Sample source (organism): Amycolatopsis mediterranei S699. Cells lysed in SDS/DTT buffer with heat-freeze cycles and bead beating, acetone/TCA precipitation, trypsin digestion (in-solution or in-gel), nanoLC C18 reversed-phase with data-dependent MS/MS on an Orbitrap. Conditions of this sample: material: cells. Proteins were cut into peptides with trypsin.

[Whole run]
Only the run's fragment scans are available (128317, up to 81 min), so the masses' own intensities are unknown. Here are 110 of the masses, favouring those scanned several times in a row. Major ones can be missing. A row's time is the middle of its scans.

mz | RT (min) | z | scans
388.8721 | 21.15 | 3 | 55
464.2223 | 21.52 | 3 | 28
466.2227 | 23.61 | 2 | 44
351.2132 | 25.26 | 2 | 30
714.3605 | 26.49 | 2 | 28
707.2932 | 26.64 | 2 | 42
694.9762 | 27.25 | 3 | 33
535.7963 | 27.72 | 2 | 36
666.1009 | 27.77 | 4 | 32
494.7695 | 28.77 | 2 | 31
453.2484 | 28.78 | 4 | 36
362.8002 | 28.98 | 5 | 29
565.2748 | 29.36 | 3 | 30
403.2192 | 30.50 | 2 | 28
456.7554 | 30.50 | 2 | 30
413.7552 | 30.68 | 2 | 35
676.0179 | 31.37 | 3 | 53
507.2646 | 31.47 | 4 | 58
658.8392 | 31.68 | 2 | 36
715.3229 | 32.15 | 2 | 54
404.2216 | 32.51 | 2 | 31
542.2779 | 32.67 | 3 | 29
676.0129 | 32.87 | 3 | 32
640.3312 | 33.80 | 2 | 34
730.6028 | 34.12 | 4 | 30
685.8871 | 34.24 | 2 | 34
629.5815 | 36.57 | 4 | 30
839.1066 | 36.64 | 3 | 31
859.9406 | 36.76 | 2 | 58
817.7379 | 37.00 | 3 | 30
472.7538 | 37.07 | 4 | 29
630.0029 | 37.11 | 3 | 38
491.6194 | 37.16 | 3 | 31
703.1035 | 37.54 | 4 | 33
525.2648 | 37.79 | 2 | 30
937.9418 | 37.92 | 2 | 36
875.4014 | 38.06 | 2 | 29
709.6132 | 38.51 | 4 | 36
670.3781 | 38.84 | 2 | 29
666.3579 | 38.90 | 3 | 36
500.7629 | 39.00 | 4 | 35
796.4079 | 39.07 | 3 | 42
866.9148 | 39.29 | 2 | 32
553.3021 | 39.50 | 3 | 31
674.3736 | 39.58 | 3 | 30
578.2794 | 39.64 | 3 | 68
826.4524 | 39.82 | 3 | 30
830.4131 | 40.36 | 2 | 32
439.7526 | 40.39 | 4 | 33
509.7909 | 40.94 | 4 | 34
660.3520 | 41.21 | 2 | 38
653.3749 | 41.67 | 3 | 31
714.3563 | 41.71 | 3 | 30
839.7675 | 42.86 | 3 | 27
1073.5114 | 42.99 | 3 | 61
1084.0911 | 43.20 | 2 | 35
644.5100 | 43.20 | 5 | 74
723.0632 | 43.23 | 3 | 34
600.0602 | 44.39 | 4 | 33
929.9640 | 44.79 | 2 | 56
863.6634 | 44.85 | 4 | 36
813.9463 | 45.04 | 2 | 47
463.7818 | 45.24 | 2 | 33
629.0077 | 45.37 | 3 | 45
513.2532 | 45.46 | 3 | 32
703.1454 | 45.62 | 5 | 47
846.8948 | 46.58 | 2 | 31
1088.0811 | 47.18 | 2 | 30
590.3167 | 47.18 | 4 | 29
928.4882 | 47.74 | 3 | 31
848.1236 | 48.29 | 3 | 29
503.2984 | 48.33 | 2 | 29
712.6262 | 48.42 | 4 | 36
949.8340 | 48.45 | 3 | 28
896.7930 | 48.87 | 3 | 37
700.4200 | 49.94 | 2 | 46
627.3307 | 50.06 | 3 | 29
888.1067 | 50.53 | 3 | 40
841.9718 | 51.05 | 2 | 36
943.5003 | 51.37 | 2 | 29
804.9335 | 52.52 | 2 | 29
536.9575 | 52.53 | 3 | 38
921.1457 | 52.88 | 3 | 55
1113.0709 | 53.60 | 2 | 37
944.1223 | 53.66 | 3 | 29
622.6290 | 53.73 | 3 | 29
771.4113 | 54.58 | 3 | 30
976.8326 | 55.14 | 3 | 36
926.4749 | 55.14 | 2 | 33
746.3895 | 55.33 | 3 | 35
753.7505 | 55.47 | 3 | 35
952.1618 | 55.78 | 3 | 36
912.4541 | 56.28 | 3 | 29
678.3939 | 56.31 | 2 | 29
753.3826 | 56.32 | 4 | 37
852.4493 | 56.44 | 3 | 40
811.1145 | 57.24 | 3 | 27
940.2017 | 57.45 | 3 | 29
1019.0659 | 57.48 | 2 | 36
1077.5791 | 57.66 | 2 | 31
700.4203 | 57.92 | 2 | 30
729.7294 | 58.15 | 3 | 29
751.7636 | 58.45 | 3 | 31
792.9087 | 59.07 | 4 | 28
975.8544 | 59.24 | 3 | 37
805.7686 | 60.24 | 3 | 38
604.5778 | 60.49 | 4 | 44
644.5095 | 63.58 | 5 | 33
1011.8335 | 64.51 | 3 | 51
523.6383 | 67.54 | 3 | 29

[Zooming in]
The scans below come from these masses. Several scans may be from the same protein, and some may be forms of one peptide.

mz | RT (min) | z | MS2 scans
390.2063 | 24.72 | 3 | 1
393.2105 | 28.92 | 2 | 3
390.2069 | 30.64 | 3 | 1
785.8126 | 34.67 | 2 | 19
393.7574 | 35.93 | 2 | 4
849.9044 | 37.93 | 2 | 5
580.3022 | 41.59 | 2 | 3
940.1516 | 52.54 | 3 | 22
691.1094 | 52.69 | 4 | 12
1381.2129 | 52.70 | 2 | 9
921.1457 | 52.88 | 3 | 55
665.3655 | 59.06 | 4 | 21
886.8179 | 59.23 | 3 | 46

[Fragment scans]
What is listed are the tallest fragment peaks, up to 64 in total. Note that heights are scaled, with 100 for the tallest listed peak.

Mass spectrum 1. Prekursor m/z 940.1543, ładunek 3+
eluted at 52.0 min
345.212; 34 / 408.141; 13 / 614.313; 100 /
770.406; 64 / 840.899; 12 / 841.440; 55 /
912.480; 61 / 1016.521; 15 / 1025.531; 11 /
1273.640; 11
Putative IDs:
- GLPQGHGLNAATGVYEDLLAAGVPD[Carbamidomethyl]PTK | 40%
Assigned peaks: 614.313 is y5 | 770.406 is y7 | 912.480 is y9 | 841.440 is y8 | 345.212 is y3 | 1016.521 is b11 | 408.141 is int(YED) | 840.899 is b17^2 | 1273.640 is b14

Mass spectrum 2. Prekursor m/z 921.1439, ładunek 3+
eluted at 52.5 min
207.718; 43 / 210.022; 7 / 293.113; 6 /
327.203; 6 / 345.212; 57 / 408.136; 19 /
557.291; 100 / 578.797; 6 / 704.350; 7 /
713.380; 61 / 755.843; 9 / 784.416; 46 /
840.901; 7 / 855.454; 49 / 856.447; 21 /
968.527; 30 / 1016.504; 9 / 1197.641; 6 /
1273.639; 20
Putative IDs:
- GLPQGHGLNAATGVYEDLLAAGVPDPTK | 90%
Assigned peaks: 557.291 is y5 | 713.380 is y7 | 345.212 is y3 | 855.454 is y9 | 784.416 is y8 | 856.447 is b9-H2O | 408.136 is int(YED) | 1016.504 is b21-NH3^2 | 840.901 is b17^2 | 327.203 is y3-H2O | 578.797 is b13-H2O^2 | 293.113 is int(YE)

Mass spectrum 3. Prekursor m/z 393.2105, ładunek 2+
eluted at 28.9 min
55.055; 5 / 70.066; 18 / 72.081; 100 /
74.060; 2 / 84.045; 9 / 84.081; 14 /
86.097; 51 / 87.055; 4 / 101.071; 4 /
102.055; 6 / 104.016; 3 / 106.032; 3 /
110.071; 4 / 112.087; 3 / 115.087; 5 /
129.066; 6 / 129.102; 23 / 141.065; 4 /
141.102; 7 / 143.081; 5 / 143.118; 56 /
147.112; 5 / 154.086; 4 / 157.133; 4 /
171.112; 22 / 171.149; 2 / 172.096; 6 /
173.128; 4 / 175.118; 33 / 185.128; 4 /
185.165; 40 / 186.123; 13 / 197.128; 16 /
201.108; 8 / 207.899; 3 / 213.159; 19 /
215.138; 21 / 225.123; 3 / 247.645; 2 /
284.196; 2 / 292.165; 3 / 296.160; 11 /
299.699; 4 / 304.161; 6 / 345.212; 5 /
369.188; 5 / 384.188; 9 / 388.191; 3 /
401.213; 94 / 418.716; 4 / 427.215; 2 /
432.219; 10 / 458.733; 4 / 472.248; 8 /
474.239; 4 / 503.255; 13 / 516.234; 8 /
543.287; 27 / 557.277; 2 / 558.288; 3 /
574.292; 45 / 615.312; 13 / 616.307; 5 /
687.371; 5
Putative IDs:
- EIAAPER | 98%
Assigned peaks: 401.213 is y3 | 86.097 is immonium L/I | 175.118 is y1 | 543.287 is y5 | 215.138 is a2 | 70.066 is immonium P | 296.160 is b3-H2O | 384.188 is y3-NH3 | 84.045 is immonium E-H2O | 472.248 is y4 | 304.161 is y2 | 102.055 is a1 | 112.087 is immonium R-NH3 | 225.123 is b2-H2O

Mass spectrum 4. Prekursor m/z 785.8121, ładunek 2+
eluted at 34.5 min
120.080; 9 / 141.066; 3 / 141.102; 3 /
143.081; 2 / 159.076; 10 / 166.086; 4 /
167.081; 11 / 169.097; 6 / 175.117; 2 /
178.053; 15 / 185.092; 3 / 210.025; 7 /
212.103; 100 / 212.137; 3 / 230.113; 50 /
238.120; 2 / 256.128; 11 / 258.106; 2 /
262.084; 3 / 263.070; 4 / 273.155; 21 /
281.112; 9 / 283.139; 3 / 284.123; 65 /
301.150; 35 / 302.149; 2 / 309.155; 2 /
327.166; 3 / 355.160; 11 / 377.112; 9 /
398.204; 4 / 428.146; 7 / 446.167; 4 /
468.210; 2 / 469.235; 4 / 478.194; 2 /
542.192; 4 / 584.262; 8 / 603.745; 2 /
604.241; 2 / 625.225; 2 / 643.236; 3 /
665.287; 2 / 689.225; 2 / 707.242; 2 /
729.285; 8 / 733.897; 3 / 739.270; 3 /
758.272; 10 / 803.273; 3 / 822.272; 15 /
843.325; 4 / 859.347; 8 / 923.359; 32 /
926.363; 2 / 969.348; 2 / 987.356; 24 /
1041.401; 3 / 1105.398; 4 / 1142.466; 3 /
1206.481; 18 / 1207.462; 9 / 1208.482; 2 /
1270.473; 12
Putative IDs:
- ASAAPADPSGGM[Oxidation]GGM[Oxidation]DF | 99%
Assigned peaks: 212.103 is b3-H2O | 284.123 is int(PAD) | 230.113 is b3 | 301.150 is b4 | 923.359 is y10-CH4SO | 987.356 is y10 | 273.155 is a4 | 1270.473 is y13 | 355.160 is int(APAD) | 167.081 is int(PS-H2O) | 159.076 is b2 | 281.112 is y2 | 377.112 is int(GGM[Oxidation]D) | 120.080 is immonium F | 584.262 is b7 | 428.146 is y3 | 169.097 is int(AP) | 166.086 is y1 | 542.192 is y5 | 398.204 is b5 | 469.235 is b6 | 446.167 is int(PSGGM[Oxidation]) | 263.070 is int(M[Oxidation]D) | 327.166 is int(SAAP) | 803.273 is y8 | 141.066 is b2-H2O | 185.092 is int(PS) | 739.270 is y8-CH4SO | 283.139 is b4-H2O | 262.084 is int(GGM[Oxidation]) | 141.102 is int(AP-CO) | 143.081 is int(AA) | 468.210 is int(PADPS) | 969.348 is y10-H2O | 689.225 is y6 | 625.225 is y6-CH4SO | 478.194 is y5-CH4SO

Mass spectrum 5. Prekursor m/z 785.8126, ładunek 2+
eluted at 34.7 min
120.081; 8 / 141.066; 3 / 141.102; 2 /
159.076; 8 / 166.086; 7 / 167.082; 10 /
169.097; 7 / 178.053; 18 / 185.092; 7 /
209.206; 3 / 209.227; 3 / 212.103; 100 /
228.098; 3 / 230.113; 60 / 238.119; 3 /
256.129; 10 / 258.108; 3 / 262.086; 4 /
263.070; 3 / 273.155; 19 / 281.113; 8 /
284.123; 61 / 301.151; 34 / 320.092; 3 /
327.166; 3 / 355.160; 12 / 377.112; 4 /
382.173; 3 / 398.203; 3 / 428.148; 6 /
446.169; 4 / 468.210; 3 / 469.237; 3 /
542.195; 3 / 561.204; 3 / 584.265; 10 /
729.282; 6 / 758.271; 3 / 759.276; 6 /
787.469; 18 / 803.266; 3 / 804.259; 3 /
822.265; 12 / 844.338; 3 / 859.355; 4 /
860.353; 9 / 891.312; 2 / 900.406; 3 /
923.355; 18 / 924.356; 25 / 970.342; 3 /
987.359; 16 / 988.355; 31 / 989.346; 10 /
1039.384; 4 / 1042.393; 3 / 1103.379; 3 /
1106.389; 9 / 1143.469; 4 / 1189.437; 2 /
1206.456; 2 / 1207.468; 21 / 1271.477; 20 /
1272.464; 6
The same precursor as scan 4 and at about the same time. Recurring here: scan 4's b6, b7, y1, y2, y3, y5, y8 and y10.
Putative IDs:
- ASAAPADPSGGM[Oxidation]GGM[Oxidation]DF | 99%
Assigned peaks: 212.103 is b3-H2O | 284.123 is int(PAD) | 230.113 is b3 | 301.151 is b4 | 273.155 is a4 | 923.355 is y10-CH4SO | 987.359 is y10 | 355.160 is int(APAD) | 584.265 is b7 | 159.076 is b2 | 281.113 is y2 | 120.081 is immonium F | 166.086 is y1 | 428.148 is y3 | 1143.469 is b14 | 446.169 is int(PSGGM[Oxidation]) | 262.086 is int(GGM[Oxidation]) | 377.112 is int(GGM[Oxidation]D) | 141.066 is b2-H2O | 398.203 is b5 | 469.237 is b6 | 327.166 is int(SAAP) | 320.092 is int(GM[Oxidation]D) | 542.195 is y5 | 803.266 is y8 | 468.210 is int(PADPS)

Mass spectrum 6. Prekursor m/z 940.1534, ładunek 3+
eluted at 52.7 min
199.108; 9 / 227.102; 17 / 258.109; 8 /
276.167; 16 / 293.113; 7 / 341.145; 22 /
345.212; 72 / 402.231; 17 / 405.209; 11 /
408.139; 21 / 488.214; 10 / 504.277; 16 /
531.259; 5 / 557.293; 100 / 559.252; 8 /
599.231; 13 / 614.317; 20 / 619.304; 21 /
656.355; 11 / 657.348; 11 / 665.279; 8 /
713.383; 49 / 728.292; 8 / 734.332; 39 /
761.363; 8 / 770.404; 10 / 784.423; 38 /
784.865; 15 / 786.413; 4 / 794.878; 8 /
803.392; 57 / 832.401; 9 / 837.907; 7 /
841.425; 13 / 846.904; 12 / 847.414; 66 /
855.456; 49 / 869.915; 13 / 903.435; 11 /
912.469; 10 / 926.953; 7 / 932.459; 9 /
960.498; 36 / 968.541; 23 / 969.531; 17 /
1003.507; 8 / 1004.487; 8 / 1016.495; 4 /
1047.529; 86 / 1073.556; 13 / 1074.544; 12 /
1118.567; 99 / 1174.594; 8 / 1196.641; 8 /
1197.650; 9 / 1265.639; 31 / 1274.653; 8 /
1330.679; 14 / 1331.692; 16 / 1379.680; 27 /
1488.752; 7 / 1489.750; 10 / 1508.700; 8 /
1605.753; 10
Putative IDs:
- GLPQGH[Carbamidomethyl]GLNAATGVYEDLLAAGVPDPTK | 25%
Assigned peaks: 557.293 is y5 | 345.212 is y3 | 803.392 is b16-NH3^2 | 855.456 is y9 | 713.383 is y7 | 784.423 is y8 | 968.541 is y10 | 408.139 is int(YED) | 1331.692 is b14+i | 1330.679 is b14 | 1073.556 is b11 | 656.355 is y6 | 1489.750 is y14+i | 1605.753 is b16-NH3 | 1197.650 is y12+i | 1174.594 is b12 | 1196.641 is y12 | 1488.752 is y14

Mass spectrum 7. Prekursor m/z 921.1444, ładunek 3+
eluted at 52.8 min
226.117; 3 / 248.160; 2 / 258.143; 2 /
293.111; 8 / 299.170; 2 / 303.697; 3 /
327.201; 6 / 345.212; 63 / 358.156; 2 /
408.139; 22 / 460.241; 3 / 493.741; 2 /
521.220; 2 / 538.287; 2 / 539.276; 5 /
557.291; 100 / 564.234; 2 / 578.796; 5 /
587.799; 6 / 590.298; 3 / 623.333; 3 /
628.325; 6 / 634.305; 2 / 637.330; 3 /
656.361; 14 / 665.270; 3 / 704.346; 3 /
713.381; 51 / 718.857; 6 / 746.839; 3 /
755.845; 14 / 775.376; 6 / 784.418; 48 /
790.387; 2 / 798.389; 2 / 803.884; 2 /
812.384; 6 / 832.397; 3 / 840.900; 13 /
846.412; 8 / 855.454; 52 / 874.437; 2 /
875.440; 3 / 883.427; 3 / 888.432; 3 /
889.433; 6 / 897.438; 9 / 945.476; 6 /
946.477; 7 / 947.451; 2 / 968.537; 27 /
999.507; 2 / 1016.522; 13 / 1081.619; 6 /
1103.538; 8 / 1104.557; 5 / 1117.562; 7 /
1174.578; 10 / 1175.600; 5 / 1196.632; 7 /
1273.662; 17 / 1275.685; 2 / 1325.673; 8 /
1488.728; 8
The same precursor as scan 2 and at about the same time. Shared peaks include that scan's b17^2, y3, y5, y7, y8 and y9.
Putative IDs:
- GLPQGHGLNAATGVYEDLLAAGVPDPTK | 99%
Assigned peaks: 557.291 is y5 | 345.212 is y3 | 855.454 is y9 | 713.381 is y7 | 784.418 is y8 | 968.537 is y10 | 408.139 is int(YED) | 1273.662 is b14 | 656.361 is y6 | 840.900 is b17^2 | 1016.522 is b11 | 1174.578 is b13 | 897.438 is b18^2 | 1325.673 is y13 | 293.111 is int(YE) | 1196.632 is y12 | 946.477 is b10+i | 1117.562 is b12 | 945.476 is b10 | 1081.619 is y11 | 327.201 is y3-H2O | 587.799 is b13^2 | 718.857 is b15^2 | 628.325 is b14-H2O^2 | 539.276 is y5-H2O | 578.796 is b13-H2O^2 | 590.298 is b6 | 637.330 is b14^2 | 226.117 is int(PQ) | 832.397 is b17-NH3^2 | 888.432 is b18-H2O^2 | 460.241 is y4 | 875.440 is b9+i | 874.437 is b9 | 248.160 is y2 | 521.220 is int(YEDL) | 358.156 is int(EDL) | 258.143 is int(TGV) | 999.507 is b11-NH3 | 299.170 is int(LNA)

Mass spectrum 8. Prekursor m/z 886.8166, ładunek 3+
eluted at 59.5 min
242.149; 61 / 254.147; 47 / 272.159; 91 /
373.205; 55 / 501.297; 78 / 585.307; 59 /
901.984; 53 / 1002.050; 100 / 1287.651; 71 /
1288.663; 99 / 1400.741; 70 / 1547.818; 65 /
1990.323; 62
Putative IDs:
- SALQNAASIAALFLTTEAVVADKPEK | 90%
Assigned peaks: 1002.050 is y19^2 | 1288.663 is y12+i | 272.159 is b3 | 501.297 is y4 | 1287.651 is y12 | 1400.741 is y13 | 1547.818 is y14 | 242.149 is y4-H2O^2 | 585.307 is y11-NH3^2 | 373.205 is y3 | 901.984 is y17^2 | 254.147 is b3-H2O

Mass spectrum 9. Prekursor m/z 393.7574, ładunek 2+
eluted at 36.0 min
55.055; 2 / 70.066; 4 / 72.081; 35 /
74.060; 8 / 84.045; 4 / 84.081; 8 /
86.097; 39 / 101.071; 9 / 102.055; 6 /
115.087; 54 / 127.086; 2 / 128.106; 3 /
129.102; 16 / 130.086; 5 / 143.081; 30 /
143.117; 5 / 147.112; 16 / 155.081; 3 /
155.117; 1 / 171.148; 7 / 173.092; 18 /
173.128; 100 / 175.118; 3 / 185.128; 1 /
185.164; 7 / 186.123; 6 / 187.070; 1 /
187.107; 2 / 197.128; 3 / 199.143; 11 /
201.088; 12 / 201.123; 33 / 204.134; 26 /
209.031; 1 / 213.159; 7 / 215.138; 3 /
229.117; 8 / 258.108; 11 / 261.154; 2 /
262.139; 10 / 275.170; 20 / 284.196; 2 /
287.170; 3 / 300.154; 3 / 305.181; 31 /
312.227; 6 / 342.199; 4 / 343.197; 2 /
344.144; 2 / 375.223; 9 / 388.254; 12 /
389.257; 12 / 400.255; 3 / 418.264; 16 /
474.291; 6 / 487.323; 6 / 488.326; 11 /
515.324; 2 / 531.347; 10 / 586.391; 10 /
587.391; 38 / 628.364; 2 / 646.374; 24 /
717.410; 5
Putative IDs: none found

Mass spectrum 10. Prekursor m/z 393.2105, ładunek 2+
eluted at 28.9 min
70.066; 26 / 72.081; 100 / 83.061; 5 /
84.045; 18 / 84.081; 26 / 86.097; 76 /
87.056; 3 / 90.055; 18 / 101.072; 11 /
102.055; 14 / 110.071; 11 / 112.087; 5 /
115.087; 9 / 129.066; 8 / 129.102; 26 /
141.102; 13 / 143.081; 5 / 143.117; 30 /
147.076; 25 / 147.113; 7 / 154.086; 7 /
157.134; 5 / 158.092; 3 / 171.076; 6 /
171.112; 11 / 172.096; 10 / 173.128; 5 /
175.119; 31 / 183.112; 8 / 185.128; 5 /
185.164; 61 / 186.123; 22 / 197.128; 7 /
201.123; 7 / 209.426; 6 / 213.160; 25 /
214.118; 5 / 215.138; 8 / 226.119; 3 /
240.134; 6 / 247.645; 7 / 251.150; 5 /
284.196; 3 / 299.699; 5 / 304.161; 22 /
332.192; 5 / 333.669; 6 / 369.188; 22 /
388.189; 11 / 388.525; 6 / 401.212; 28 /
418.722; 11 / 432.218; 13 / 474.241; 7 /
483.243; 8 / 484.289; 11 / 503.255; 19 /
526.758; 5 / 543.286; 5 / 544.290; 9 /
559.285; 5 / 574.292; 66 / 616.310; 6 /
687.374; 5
The same precursor as scan 3 and at about the same time. The peaks in common include that scan's y1, y2, y3 and y5.
Putative IDs:
- EIAAPER | 95%
Assigned peaks: 86.097 is immonium L/I | 175.119 is y1 | 401.212 is y3 | 70.066 is immonium P | 304.161 is y2 | 84.045 is immonium E-H2O | 102.055 is a1 | 215.138 is a2 | 240.134 is int(AAP) | 112.087 is immonium R-NH3 | 543.286 is y5 | 158.092 is y1-NH3

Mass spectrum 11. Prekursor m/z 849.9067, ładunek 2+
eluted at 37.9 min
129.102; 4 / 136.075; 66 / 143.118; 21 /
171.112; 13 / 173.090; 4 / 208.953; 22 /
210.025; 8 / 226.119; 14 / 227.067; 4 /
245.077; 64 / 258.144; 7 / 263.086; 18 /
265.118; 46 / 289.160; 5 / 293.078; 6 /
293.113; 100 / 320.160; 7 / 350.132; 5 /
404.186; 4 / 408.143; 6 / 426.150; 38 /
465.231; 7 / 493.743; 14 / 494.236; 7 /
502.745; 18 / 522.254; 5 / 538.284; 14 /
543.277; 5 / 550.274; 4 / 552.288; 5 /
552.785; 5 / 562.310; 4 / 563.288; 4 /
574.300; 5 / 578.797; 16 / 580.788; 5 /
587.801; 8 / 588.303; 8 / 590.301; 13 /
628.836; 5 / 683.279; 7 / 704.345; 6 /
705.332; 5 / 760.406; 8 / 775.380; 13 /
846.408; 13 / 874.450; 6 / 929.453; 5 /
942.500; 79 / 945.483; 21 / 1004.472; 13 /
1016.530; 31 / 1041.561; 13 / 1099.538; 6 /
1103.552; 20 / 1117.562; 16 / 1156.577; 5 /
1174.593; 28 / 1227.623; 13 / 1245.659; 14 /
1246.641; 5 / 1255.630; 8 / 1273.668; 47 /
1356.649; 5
Relative to scan 7, the neutral mass is about 1062.61 Da lighter. The peaks in common include that scan's b6, b9, b10, b11, b12, b13, b13^2 and b14.
Putative IDs:
- GLPQGHGLNAATGVYED | 99%
Assigned peaks: 293.113 is int(YE) | 136.075 is immonium Y | 245.077 is y2-H2O | 1273.668 is b14 | 265.118 is int(YE-CO) | 426.150 is y3 | 1016.530 is b11 | 1174.593 is b13 | 143.118 is a2 | 945.483 is b10 | 263.086 is y2 | 578.797 is b13-H2O^2 | 1117.562 is b12 | 226.119 is int(PQ) | 1245.659 is a14 | 171.112 is b2 | 590.301 is b6 | 760.406 is b8 | 588.303 is b13^2+i | 587.801 is b13^2 | 258.144 is int(TGV) | 320.160 is int(GVY) | 683.279 is y6 | 874.450 is b9 | 408.143 is y3-H2O | 1156.577 is b13-H2O | 562.310 is a6 | 173.090 is int(AT)

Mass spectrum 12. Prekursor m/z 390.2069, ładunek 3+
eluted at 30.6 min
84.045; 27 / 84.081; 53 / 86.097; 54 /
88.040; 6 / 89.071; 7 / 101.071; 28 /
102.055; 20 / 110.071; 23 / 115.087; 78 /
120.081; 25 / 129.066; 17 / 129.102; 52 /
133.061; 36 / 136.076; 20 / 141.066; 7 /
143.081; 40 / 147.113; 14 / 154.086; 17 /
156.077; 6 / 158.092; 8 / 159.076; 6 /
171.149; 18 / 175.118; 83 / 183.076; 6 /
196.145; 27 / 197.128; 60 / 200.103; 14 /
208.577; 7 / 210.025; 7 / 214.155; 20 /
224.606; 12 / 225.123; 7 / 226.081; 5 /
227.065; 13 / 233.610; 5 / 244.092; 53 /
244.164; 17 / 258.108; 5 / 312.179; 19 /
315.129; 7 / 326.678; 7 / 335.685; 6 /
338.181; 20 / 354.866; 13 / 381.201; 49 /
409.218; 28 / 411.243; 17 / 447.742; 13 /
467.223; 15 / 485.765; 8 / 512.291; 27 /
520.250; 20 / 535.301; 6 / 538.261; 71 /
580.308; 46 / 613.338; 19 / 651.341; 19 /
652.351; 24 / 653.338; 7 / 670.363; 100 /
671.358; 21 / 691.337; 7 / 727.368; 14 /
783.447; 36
Putative IDs:
- AADQIGTTVHR | 99%
Assigned peaks: 670.363 is y6 | 175.118 is y1 | 115.087 is a2 | 538.261 is b6-H2O | 86.097 is immonium L/I | 244.092 is int(DQ) | 143.081 is b2 | 783.447 is y7 | 101.071 is immonium Q | 84.045 is immonium Q-NH3 | 512.291 is y4 | 652.351 is y6-H2O | 110.071 is immonium H | 338.181 is int(TVH) | 312.179 is y2 | 613.338 is y5 | 411.243 is y3 | 447.742 is y8-NH3^2 | 158.092 is y1-NH3 | 315.129 is int(ADQ) | 326.678 is y6-H2O^2 | 141.066 is int(GT-H2O) | 653.338 is y6-NH3 | 88.040 is immonium D | 159.076 is int(GT) | 335.685 is y6^2 | 258.108 is b3

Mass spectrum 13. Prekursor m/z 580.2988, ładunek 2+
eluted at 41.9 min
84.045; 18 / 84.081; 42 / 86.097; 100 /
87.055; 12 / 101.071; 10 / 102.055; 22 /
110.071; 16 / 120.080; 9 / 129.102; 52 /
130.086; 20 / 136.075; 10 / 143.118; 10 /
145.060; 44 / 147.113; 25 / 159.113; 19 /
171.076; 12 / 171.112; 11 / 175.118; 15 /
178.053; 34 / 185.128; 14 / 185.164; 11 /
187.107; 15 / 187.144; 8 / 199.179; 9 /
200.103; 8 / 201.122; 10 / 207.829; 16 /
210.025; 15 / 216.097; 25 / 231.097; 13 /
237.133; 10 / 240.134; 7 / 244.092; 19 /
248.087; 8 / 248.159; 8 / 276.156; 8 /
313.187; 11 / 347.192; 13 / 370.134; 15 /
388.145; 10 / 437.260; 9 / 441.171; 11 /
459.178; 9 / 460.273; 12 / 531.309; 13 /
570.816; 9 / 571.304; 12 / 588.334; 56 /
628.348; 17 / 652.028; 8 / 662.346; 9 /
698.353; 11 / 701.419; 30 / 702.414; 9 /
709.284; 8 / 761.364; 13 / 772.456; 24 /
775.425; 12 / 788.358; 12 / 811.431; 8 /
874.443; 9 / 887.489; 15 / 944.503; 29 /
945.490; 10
Putative IDs:
- SGAGDAIGALAEK | 90%
Assigned peaks: 86.097 is immonium L/I | 588.334 is y6 | 129.102 is y1-H2O | 145.060 is b2 | 84.081 is immonium K-NH3 | 701.419 is y7 | 944.503 is y10 | 216.097 is b3 | 147.113 is y1 | 772.456 is y8 | 102.055 is immonium E | 130.086 is y1-NH3 | 244.092 is int(AGD) | 84.045 is immonium E-H2O | 887.489 is y9 | 370.134 is b5-H2O | 185.128 is int(AI) | 347.192 is y3 | 531.309 is y5 | 460.273 is y4 | 441.171 is b6-H2O | 171.112 is int(IG) | 313.187 is int(AIGA) | 143.118 is int(IG-CO) | 388.145 is b5 | 459.178 is b6 | 276.156 is y2

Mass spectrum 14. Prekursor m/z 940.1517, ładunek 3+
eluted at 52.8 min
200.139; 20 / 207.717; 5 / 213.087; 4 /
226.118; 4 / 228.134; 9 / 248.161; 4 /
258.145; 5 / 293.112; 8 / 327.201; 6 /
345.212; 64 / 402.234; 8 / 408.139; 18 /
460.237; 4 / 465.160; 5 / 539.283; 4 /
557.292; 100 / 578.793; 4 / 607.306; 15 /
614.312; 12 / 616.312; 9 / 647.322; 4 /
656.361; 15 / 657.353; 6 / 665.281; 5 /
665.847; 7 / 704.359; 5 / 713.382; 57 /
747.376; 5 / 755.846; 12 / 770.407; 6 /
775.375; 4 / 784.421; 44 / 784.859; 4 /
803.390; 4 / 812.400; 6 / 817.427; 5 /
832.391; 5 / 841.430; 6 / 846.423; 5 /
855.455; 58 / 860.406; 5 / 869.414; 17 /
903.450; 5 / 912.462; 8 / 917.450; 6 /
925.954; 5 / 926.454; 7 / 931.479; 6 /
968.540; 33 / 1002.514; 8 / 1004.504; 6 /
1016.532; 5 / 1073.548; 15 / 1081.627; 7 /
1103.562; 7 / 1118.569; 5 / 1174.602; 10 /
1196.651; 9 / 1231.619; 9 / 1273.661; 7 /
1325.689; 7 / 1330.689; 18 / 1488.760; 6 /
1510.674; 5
Putative IDs:
- [Carbamidomethyl]-GLPQGHGLNAATGVYEDLLAAGVPDPTK | 30%
- GLPQGH[Carbamidomethyl]GLNAATGVYEDLLAAGVPDPTK | 25%
The peaks do not settle the modification site.
Assigned peaks, assuming the first: 557.292 is y5 | 345.212 is y3 | 855.455 is y9 | 713.382 is y7 | 784.421 is y8 | 968.540 is y10 | 200.139 is a2 | 1330.689 is b14 | 408.139 is int(YED) | 869.414 is b17^2 | 607.306 is b13-H2O^2 | 1073.548 is b11 | 656.361 is y6 | 1174.602 is b12 | 616.312 is b13^2 | 228.134 is b2 | 1196.651 is y12 | 1231.619 is b13 | 293.112 is int(YE) | 1002.514 is b10 | 1325.689 is y13 | 1081.627 is y11 | 665.847 is b14^2 | 926.454 is b18^2+i | 1488.760 is y14 | 931.479 is b9 | 327.201 is y3-H2O | 917.450 is b18-NH3^2 | 925.954 is b18^2 | 747.376 is b15^2 | 817.427 is b8 | 258.145 is int(TGV) | 860.406 is b17-H2O^2 | 213.087 is int(PD) | 803.390 is b16-NH3^2 | 226.118 is int(PQ) | 248.161 is y2 | 460.237 is y4 | 539.283 is y5-H2O | 647.322 is b6 | 578.793 is b12-H2O^2

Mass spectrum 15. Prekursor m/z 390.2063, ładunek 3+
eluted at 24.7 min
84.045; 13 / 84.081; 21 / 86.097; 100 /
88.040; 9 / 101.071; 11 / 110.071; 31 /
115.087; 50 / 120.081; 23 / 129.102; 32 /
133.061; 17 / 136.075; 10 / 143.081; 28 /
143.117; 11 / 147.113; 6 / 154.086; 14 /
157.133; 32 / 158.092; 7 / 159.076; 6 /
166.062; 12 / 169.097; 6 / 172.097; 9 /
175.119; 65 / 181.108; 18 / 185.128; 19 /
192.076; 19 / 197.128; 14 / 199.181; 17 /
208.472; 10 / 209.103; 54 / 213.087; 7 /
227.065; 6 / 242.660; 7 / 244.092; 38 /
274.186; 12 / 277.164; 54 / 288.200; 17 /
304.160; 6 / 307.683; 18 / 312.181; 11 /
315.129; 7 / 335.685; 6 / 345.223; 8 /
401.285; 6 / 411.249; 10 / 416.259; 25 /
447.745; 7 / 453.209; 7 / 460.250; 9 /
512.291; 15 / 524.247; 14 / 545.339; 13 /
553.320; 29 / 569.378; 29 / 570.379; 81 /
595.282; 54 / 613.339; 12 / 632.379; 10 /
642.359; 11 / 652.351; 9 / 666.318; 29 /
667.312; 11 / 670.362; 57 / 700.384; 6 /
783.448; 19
The same precursor as scan 12, but 6 min earlier. Recurring here: scan 12's y1, y2, y3, y4, y5, y6, y6^2 and y7.
Putative IDs:
- AADQIGTTVHR | 99%
Assigned peaks: 86.097 is immonium L/I | 175.119 is y1 | 670.362 is y6 | 115.087 is a2 | 110.071 is immonium H | 143.081 is b2 | 783.448 is y7 | 512.291 is y4 | 84.045 is immonium Q-NH3 | 613.339 is y5 | 101.071 is immonium Q | 312.181 is y2 | 411.249 is y3 | 652.351 is y6-H2O | 88.040 is immonium D | 315.129 is int(ADQ) | 447.745 is y8-NH3^2 | 158.092 is y1-NH3 | 335.685 is y6^2

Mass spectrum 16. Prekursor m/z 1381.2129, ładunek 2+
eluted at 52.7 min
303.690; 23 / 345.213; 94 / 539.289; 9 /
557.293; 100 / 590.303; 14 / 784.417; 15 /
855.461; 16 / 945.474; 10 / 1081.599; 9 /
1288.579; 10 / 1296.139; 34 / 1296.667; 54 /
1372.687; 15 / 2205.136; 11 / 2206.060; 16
Same neutral mass as scan 7, at another charge and at about the same time. The peaks in common include that scan's b6, b10, y3, y5, y8 and y9.
Putative IDs:
- GLPQGHGLNAATGVYEDLLAAGVPDPTK | 90%
Assigned peaks: 557.293 is y5 | 345.213 is y3 | 1296.139 is y26^2 | 855.461 is y9 | 1372.687 is p-NH3^2 | 784.417 is y8 | 590.303 is b6 | 2205.136 is b23 | 945.474 is b10 | 539.289 is y5-H2O

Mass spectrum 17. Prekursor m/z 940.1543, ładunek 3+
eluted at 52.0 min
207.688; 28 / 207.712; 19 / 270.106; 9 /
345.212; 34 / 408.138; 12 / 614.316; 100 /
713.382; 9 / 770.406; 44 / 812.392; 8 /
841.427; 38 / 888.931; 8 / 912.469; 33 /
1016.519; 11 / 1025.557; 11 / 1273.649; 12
Putative IDs:
- GLPQGHGLNAATGVYEDLLAAGVPD[Carbamidomethyl]PTK | 40%
Assigned peaks: 614.316 is y5 | 770.406 is y7 | 841.427 is y8 | 345.212 is y3 | 912.469 is y9 | 1273.649 is b14 | 408.138 is int(YED) | 1016.519 is b11 | 1025.557 is y10 | 270.106 is int(PD[Carbamidomethyl]) | 713.382 is y6 | 888.931 is b18-NH3^2

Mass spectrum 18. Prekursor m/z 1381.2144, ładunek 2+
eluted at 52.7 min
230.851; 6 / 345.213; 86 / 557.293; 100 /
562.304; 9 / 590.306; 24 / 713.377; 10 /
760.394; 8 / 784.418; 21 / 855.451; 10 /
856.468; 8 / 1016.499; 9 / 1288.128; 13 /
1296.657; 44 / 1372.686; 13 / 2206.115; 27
The same neutral mass as scan 7, in a different charge state and at about the same time. The peaks in common include that scan's b6, y3, y5, y7, y8 and y9.
Putative IDs:
- GLPQGHGLNAATGVYEDLLAAGVPDPTK | 60%
Assigned peaks: 557.293 is y5 | 345.213 is y3 | 590.306 is b6 | 784.418 is y8 | 1372.686 is p-NH3^2 | 855.451 is y9 | 713.377 is y7 | 1016.499 is b21-NH3^2

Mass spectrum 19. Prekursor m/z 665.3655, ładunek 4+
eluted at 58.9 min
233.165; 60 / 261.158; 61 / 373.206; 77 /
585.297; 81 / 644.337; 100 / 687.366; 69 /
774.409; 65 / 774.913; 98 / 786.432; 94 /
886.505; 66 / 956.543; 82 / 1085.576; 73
Putative IDs:
- SALQNAASIAALFLTTEAVVADKPEK | 90%
Assigned peaks: 644.337 is y12^2 | 774.913 is y14^2+i | 786.432 is y7 | 956.543 is y9 | 585.297 is b6 | 373.206 is y3 | 1085.576 is y10 | 687.366 is y6 | 774.409 is y14^2 | 261.158 is int(LF) | 233.165 is int(LF-CO)

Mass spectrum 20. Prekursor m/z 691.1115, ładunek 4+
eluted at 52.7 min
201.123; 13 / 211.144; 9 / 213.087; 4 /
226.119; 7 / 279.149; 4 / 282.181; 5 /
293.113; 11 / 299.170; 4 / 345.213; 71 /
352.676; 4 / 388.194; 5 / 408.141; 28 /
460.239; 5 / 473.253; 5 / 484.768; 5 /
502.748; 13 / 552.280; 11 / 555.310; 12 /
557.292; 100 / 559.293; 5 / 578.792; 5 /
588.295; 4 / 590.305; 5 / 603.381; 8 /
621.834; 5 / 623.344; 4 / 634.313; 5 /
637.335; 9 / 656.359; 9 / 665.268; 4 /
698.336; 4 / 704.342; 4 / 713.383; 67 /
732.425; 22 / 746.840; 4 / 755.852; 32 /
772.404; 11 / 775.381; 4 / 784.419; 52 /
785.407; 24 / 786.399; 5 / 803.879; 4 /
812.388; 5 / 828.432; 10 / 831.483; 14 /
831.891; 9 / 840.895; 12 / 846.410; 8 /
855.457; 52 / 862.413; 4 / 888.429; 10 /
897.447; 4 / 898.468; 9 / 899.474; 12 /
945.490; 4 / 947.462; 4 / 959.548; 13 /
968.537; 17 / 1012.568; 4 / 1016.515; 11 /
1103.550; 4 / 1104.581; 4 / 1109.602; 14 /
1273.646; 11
Same neutral mass as scan 7, at another charge and at about the same time. Recurring here: that scan's y3, y4, y5, y6, y7, y8, y9 and y10.
Putative IDs:
- GLPQGHGLNAATGVYEDLLAAGVPDPTK | 99%
Assigned peaks: 557.292 is y5 | 345.213 is y3 | 713.383 is y7 | 784.419 is y8 | 855.457 is y9 | 408.141 is int(YED) | 785.407 is y15-H2O^2 | 968.537 is y10 | 840.895 is b17^2 | 1273.646 is b14 | 1016.515 is b11 | 293.113 is int(YE) | 888.429 is b18-H2O^2 | 656.359 is y6 | 211.144 is int(LP) | 637.335 is b14^2 | 831.891 is b17-H2O^2 | 226.119 is int(PQ) | 473.253 is b10^2 | 460.239 is y4 | 484.768 is y10^2 | 578.792 is b13-H2O^2 | 559.293 is b12^2 | 590.305 is b6 | 897.447 is b18^2 | 213.087 is int(PD) | 279.149 is y5^2 | 945.490 is b10 | 299.170 is int(LNA)
Another precursor seems to contribute: VHHVVAELTQQVETTLLR, 3+, precursor 691.72. Ions: 603.381 is y5 | 732.425 is y6 | 772.404 is b7 | 959.548 is y8

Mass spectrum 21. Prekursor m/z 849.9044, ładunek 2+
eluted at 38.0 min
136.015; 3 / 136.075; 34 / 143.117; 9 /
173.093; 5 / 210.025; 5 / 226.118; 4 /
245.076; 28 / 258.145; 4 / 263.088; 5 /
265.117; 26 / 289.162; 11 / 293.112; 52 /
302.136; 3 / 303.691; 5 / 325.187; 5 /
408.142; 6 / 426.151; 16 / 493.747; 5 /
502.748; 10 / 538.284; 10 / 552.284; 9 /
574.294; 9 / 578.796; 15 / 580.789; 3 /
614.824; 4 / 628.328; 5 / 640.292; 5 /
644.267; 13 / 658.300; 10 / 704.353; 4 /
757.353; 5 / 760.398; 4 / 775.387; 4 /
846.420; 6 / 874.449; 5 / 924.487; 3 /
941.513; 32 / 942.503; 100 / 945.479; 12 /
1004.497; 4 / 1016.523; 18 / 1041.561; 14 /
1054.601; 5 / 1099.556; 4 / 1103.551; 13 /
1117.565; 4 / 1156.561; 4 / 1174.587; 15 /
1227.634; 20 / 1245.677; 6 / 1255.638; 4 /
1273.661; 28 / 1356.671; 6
The same precursor as scan 11 and at about the same time. Recurring here: scan 11's b9, b10, b11, b12, b13, b14, y2 and y3.
Putative IDs:
- GLPQGHGLNAATGVYED | 99%
Assigned peaks: 136.075 is immonium Y | 245.076 is y2-H2O | 1273.661 is b14 | 1016.523 is b11 | 426.151 is y3 | 1174.587 is b13 | 578.796 is b13-H2O^2 | 945.479 is b10 | 143.117 is a2 | 408.142 is y3-H2O | 874.449 is b9 | 628.328 is b14-H2O^2 | 263.088 is y2 | 1255.638 is b14-H2O | 760.398 is b8 | 258.145 is int(TGV) | 1117.565 is b12 | 1099.556 is b12-H2O | 1156.561 is b13-H2O

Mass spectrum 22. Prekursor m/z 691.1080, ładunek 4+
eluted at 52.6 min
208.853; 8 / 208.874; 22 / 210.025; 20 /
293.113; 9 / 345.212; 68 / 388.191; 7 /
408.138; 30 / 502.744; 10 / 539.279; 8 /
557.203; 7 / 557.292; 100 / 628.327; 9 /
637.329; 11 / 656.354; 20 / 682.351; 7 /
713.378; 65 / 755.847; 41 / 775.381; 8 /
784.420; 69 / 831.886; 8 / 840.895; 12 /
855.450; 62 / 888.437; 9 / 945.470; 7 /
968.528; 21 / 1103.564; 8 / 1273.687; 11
The same neutral mass as scan 2, at another charge and at about the same time. The peaks in common include scan 2's b17^2, y3, y5, y7, y8 and y9.
Putative IDs:
- GLPQGHGLNAATGVYEDLLAAGVPDPTK | 90%
Assigned peaks: 557.292 is y5 | 784.420 is y8 | 345.212 is y3 | 713.378 is y7 | 855.450 is y9 | 408.138 is int(YED) | 968.528 is y10 | 656.354 is y6 | 840.895 is b17^2 | 637.329 is b14^2 | 628.327 is b14-H2O^2 | 888.437 is b18-H2O^2 | 293.113 is int(YE) | 539.279 is y5-H2O | 831.886 is b17-H2O^2 | 945.470 is b19-NH3^2

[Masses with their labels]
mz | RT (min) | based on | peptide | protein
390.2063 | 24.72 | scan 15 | AADQIGTTVHR | Acetolactate synthase I/II/III large subunit (A0A9R0P5D1)
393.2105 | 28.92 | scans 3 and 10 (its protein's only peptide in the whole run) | EIAAPER | Activator of Hsp90 ATPase homologue 1/2-like C-terminal domain-containing protein (A0A9R0NUS9) (rests on one peptide)
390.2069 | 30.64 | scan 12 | AADQIGTTVHR | Acetolactate synthase I/II/III large subunit (A0A9R0P5D1)
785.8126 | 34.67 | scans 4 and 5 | ASAAPADPSGGM[Oxidation]GGM[Oxidation]DF | groEL
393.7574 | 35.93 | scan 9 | unlabelled | -
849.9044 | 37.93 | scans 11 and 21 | GLPQGHGLNAATGVYED | groEL
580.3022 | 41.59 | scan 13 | SGAGDAIGALAEK | Acetolactate synthase I/II/III large subunit (A0A9R0P5D1)
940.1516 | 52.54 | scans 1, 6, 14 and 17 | GLPQGHGLNAATGVYEDLLAAGVPD[Carbamidomethyl]PTK (only a guess) | groEL, if the peptide is right
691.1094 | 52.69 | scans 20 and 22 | GLPQGHGLNAATGVYEDLLAAGVPDPTK | groEL
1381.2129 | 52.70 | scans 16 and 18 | GLPQGHGLNAATGVYEDLLAAGVPDPTK | groEL
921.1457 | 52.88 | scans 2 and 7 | GLPQGHGLNAATGVYEDLLAAGVPDPTK | groEL
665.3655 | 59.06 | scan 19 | SALQNAASIAALFLTTEAVVADKPEK | groEL
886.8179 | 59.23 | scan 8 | SALQNAASIAALFLTTEAVVADKPEK | groEL

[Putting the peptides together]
- Scans 2, 4, 5, 7, 8, 11, 16, 19, 20, 21 and 22: 4 peptides of Chaperonin GroEL (groEL, A0A9R0UDX7). These scans cover residues 469-496 and 500-542 of its 542 residues. Scans 1, 6, 14, 17 and 18 may belong here too.
- Scans 12, 13 and 15: 2 peptides of Acetolactate synthase I/II/III large subunit (RAM_40400, A0A9R0P5D1). These scans cover residues 128-138 and 207-219 of its 531 residues.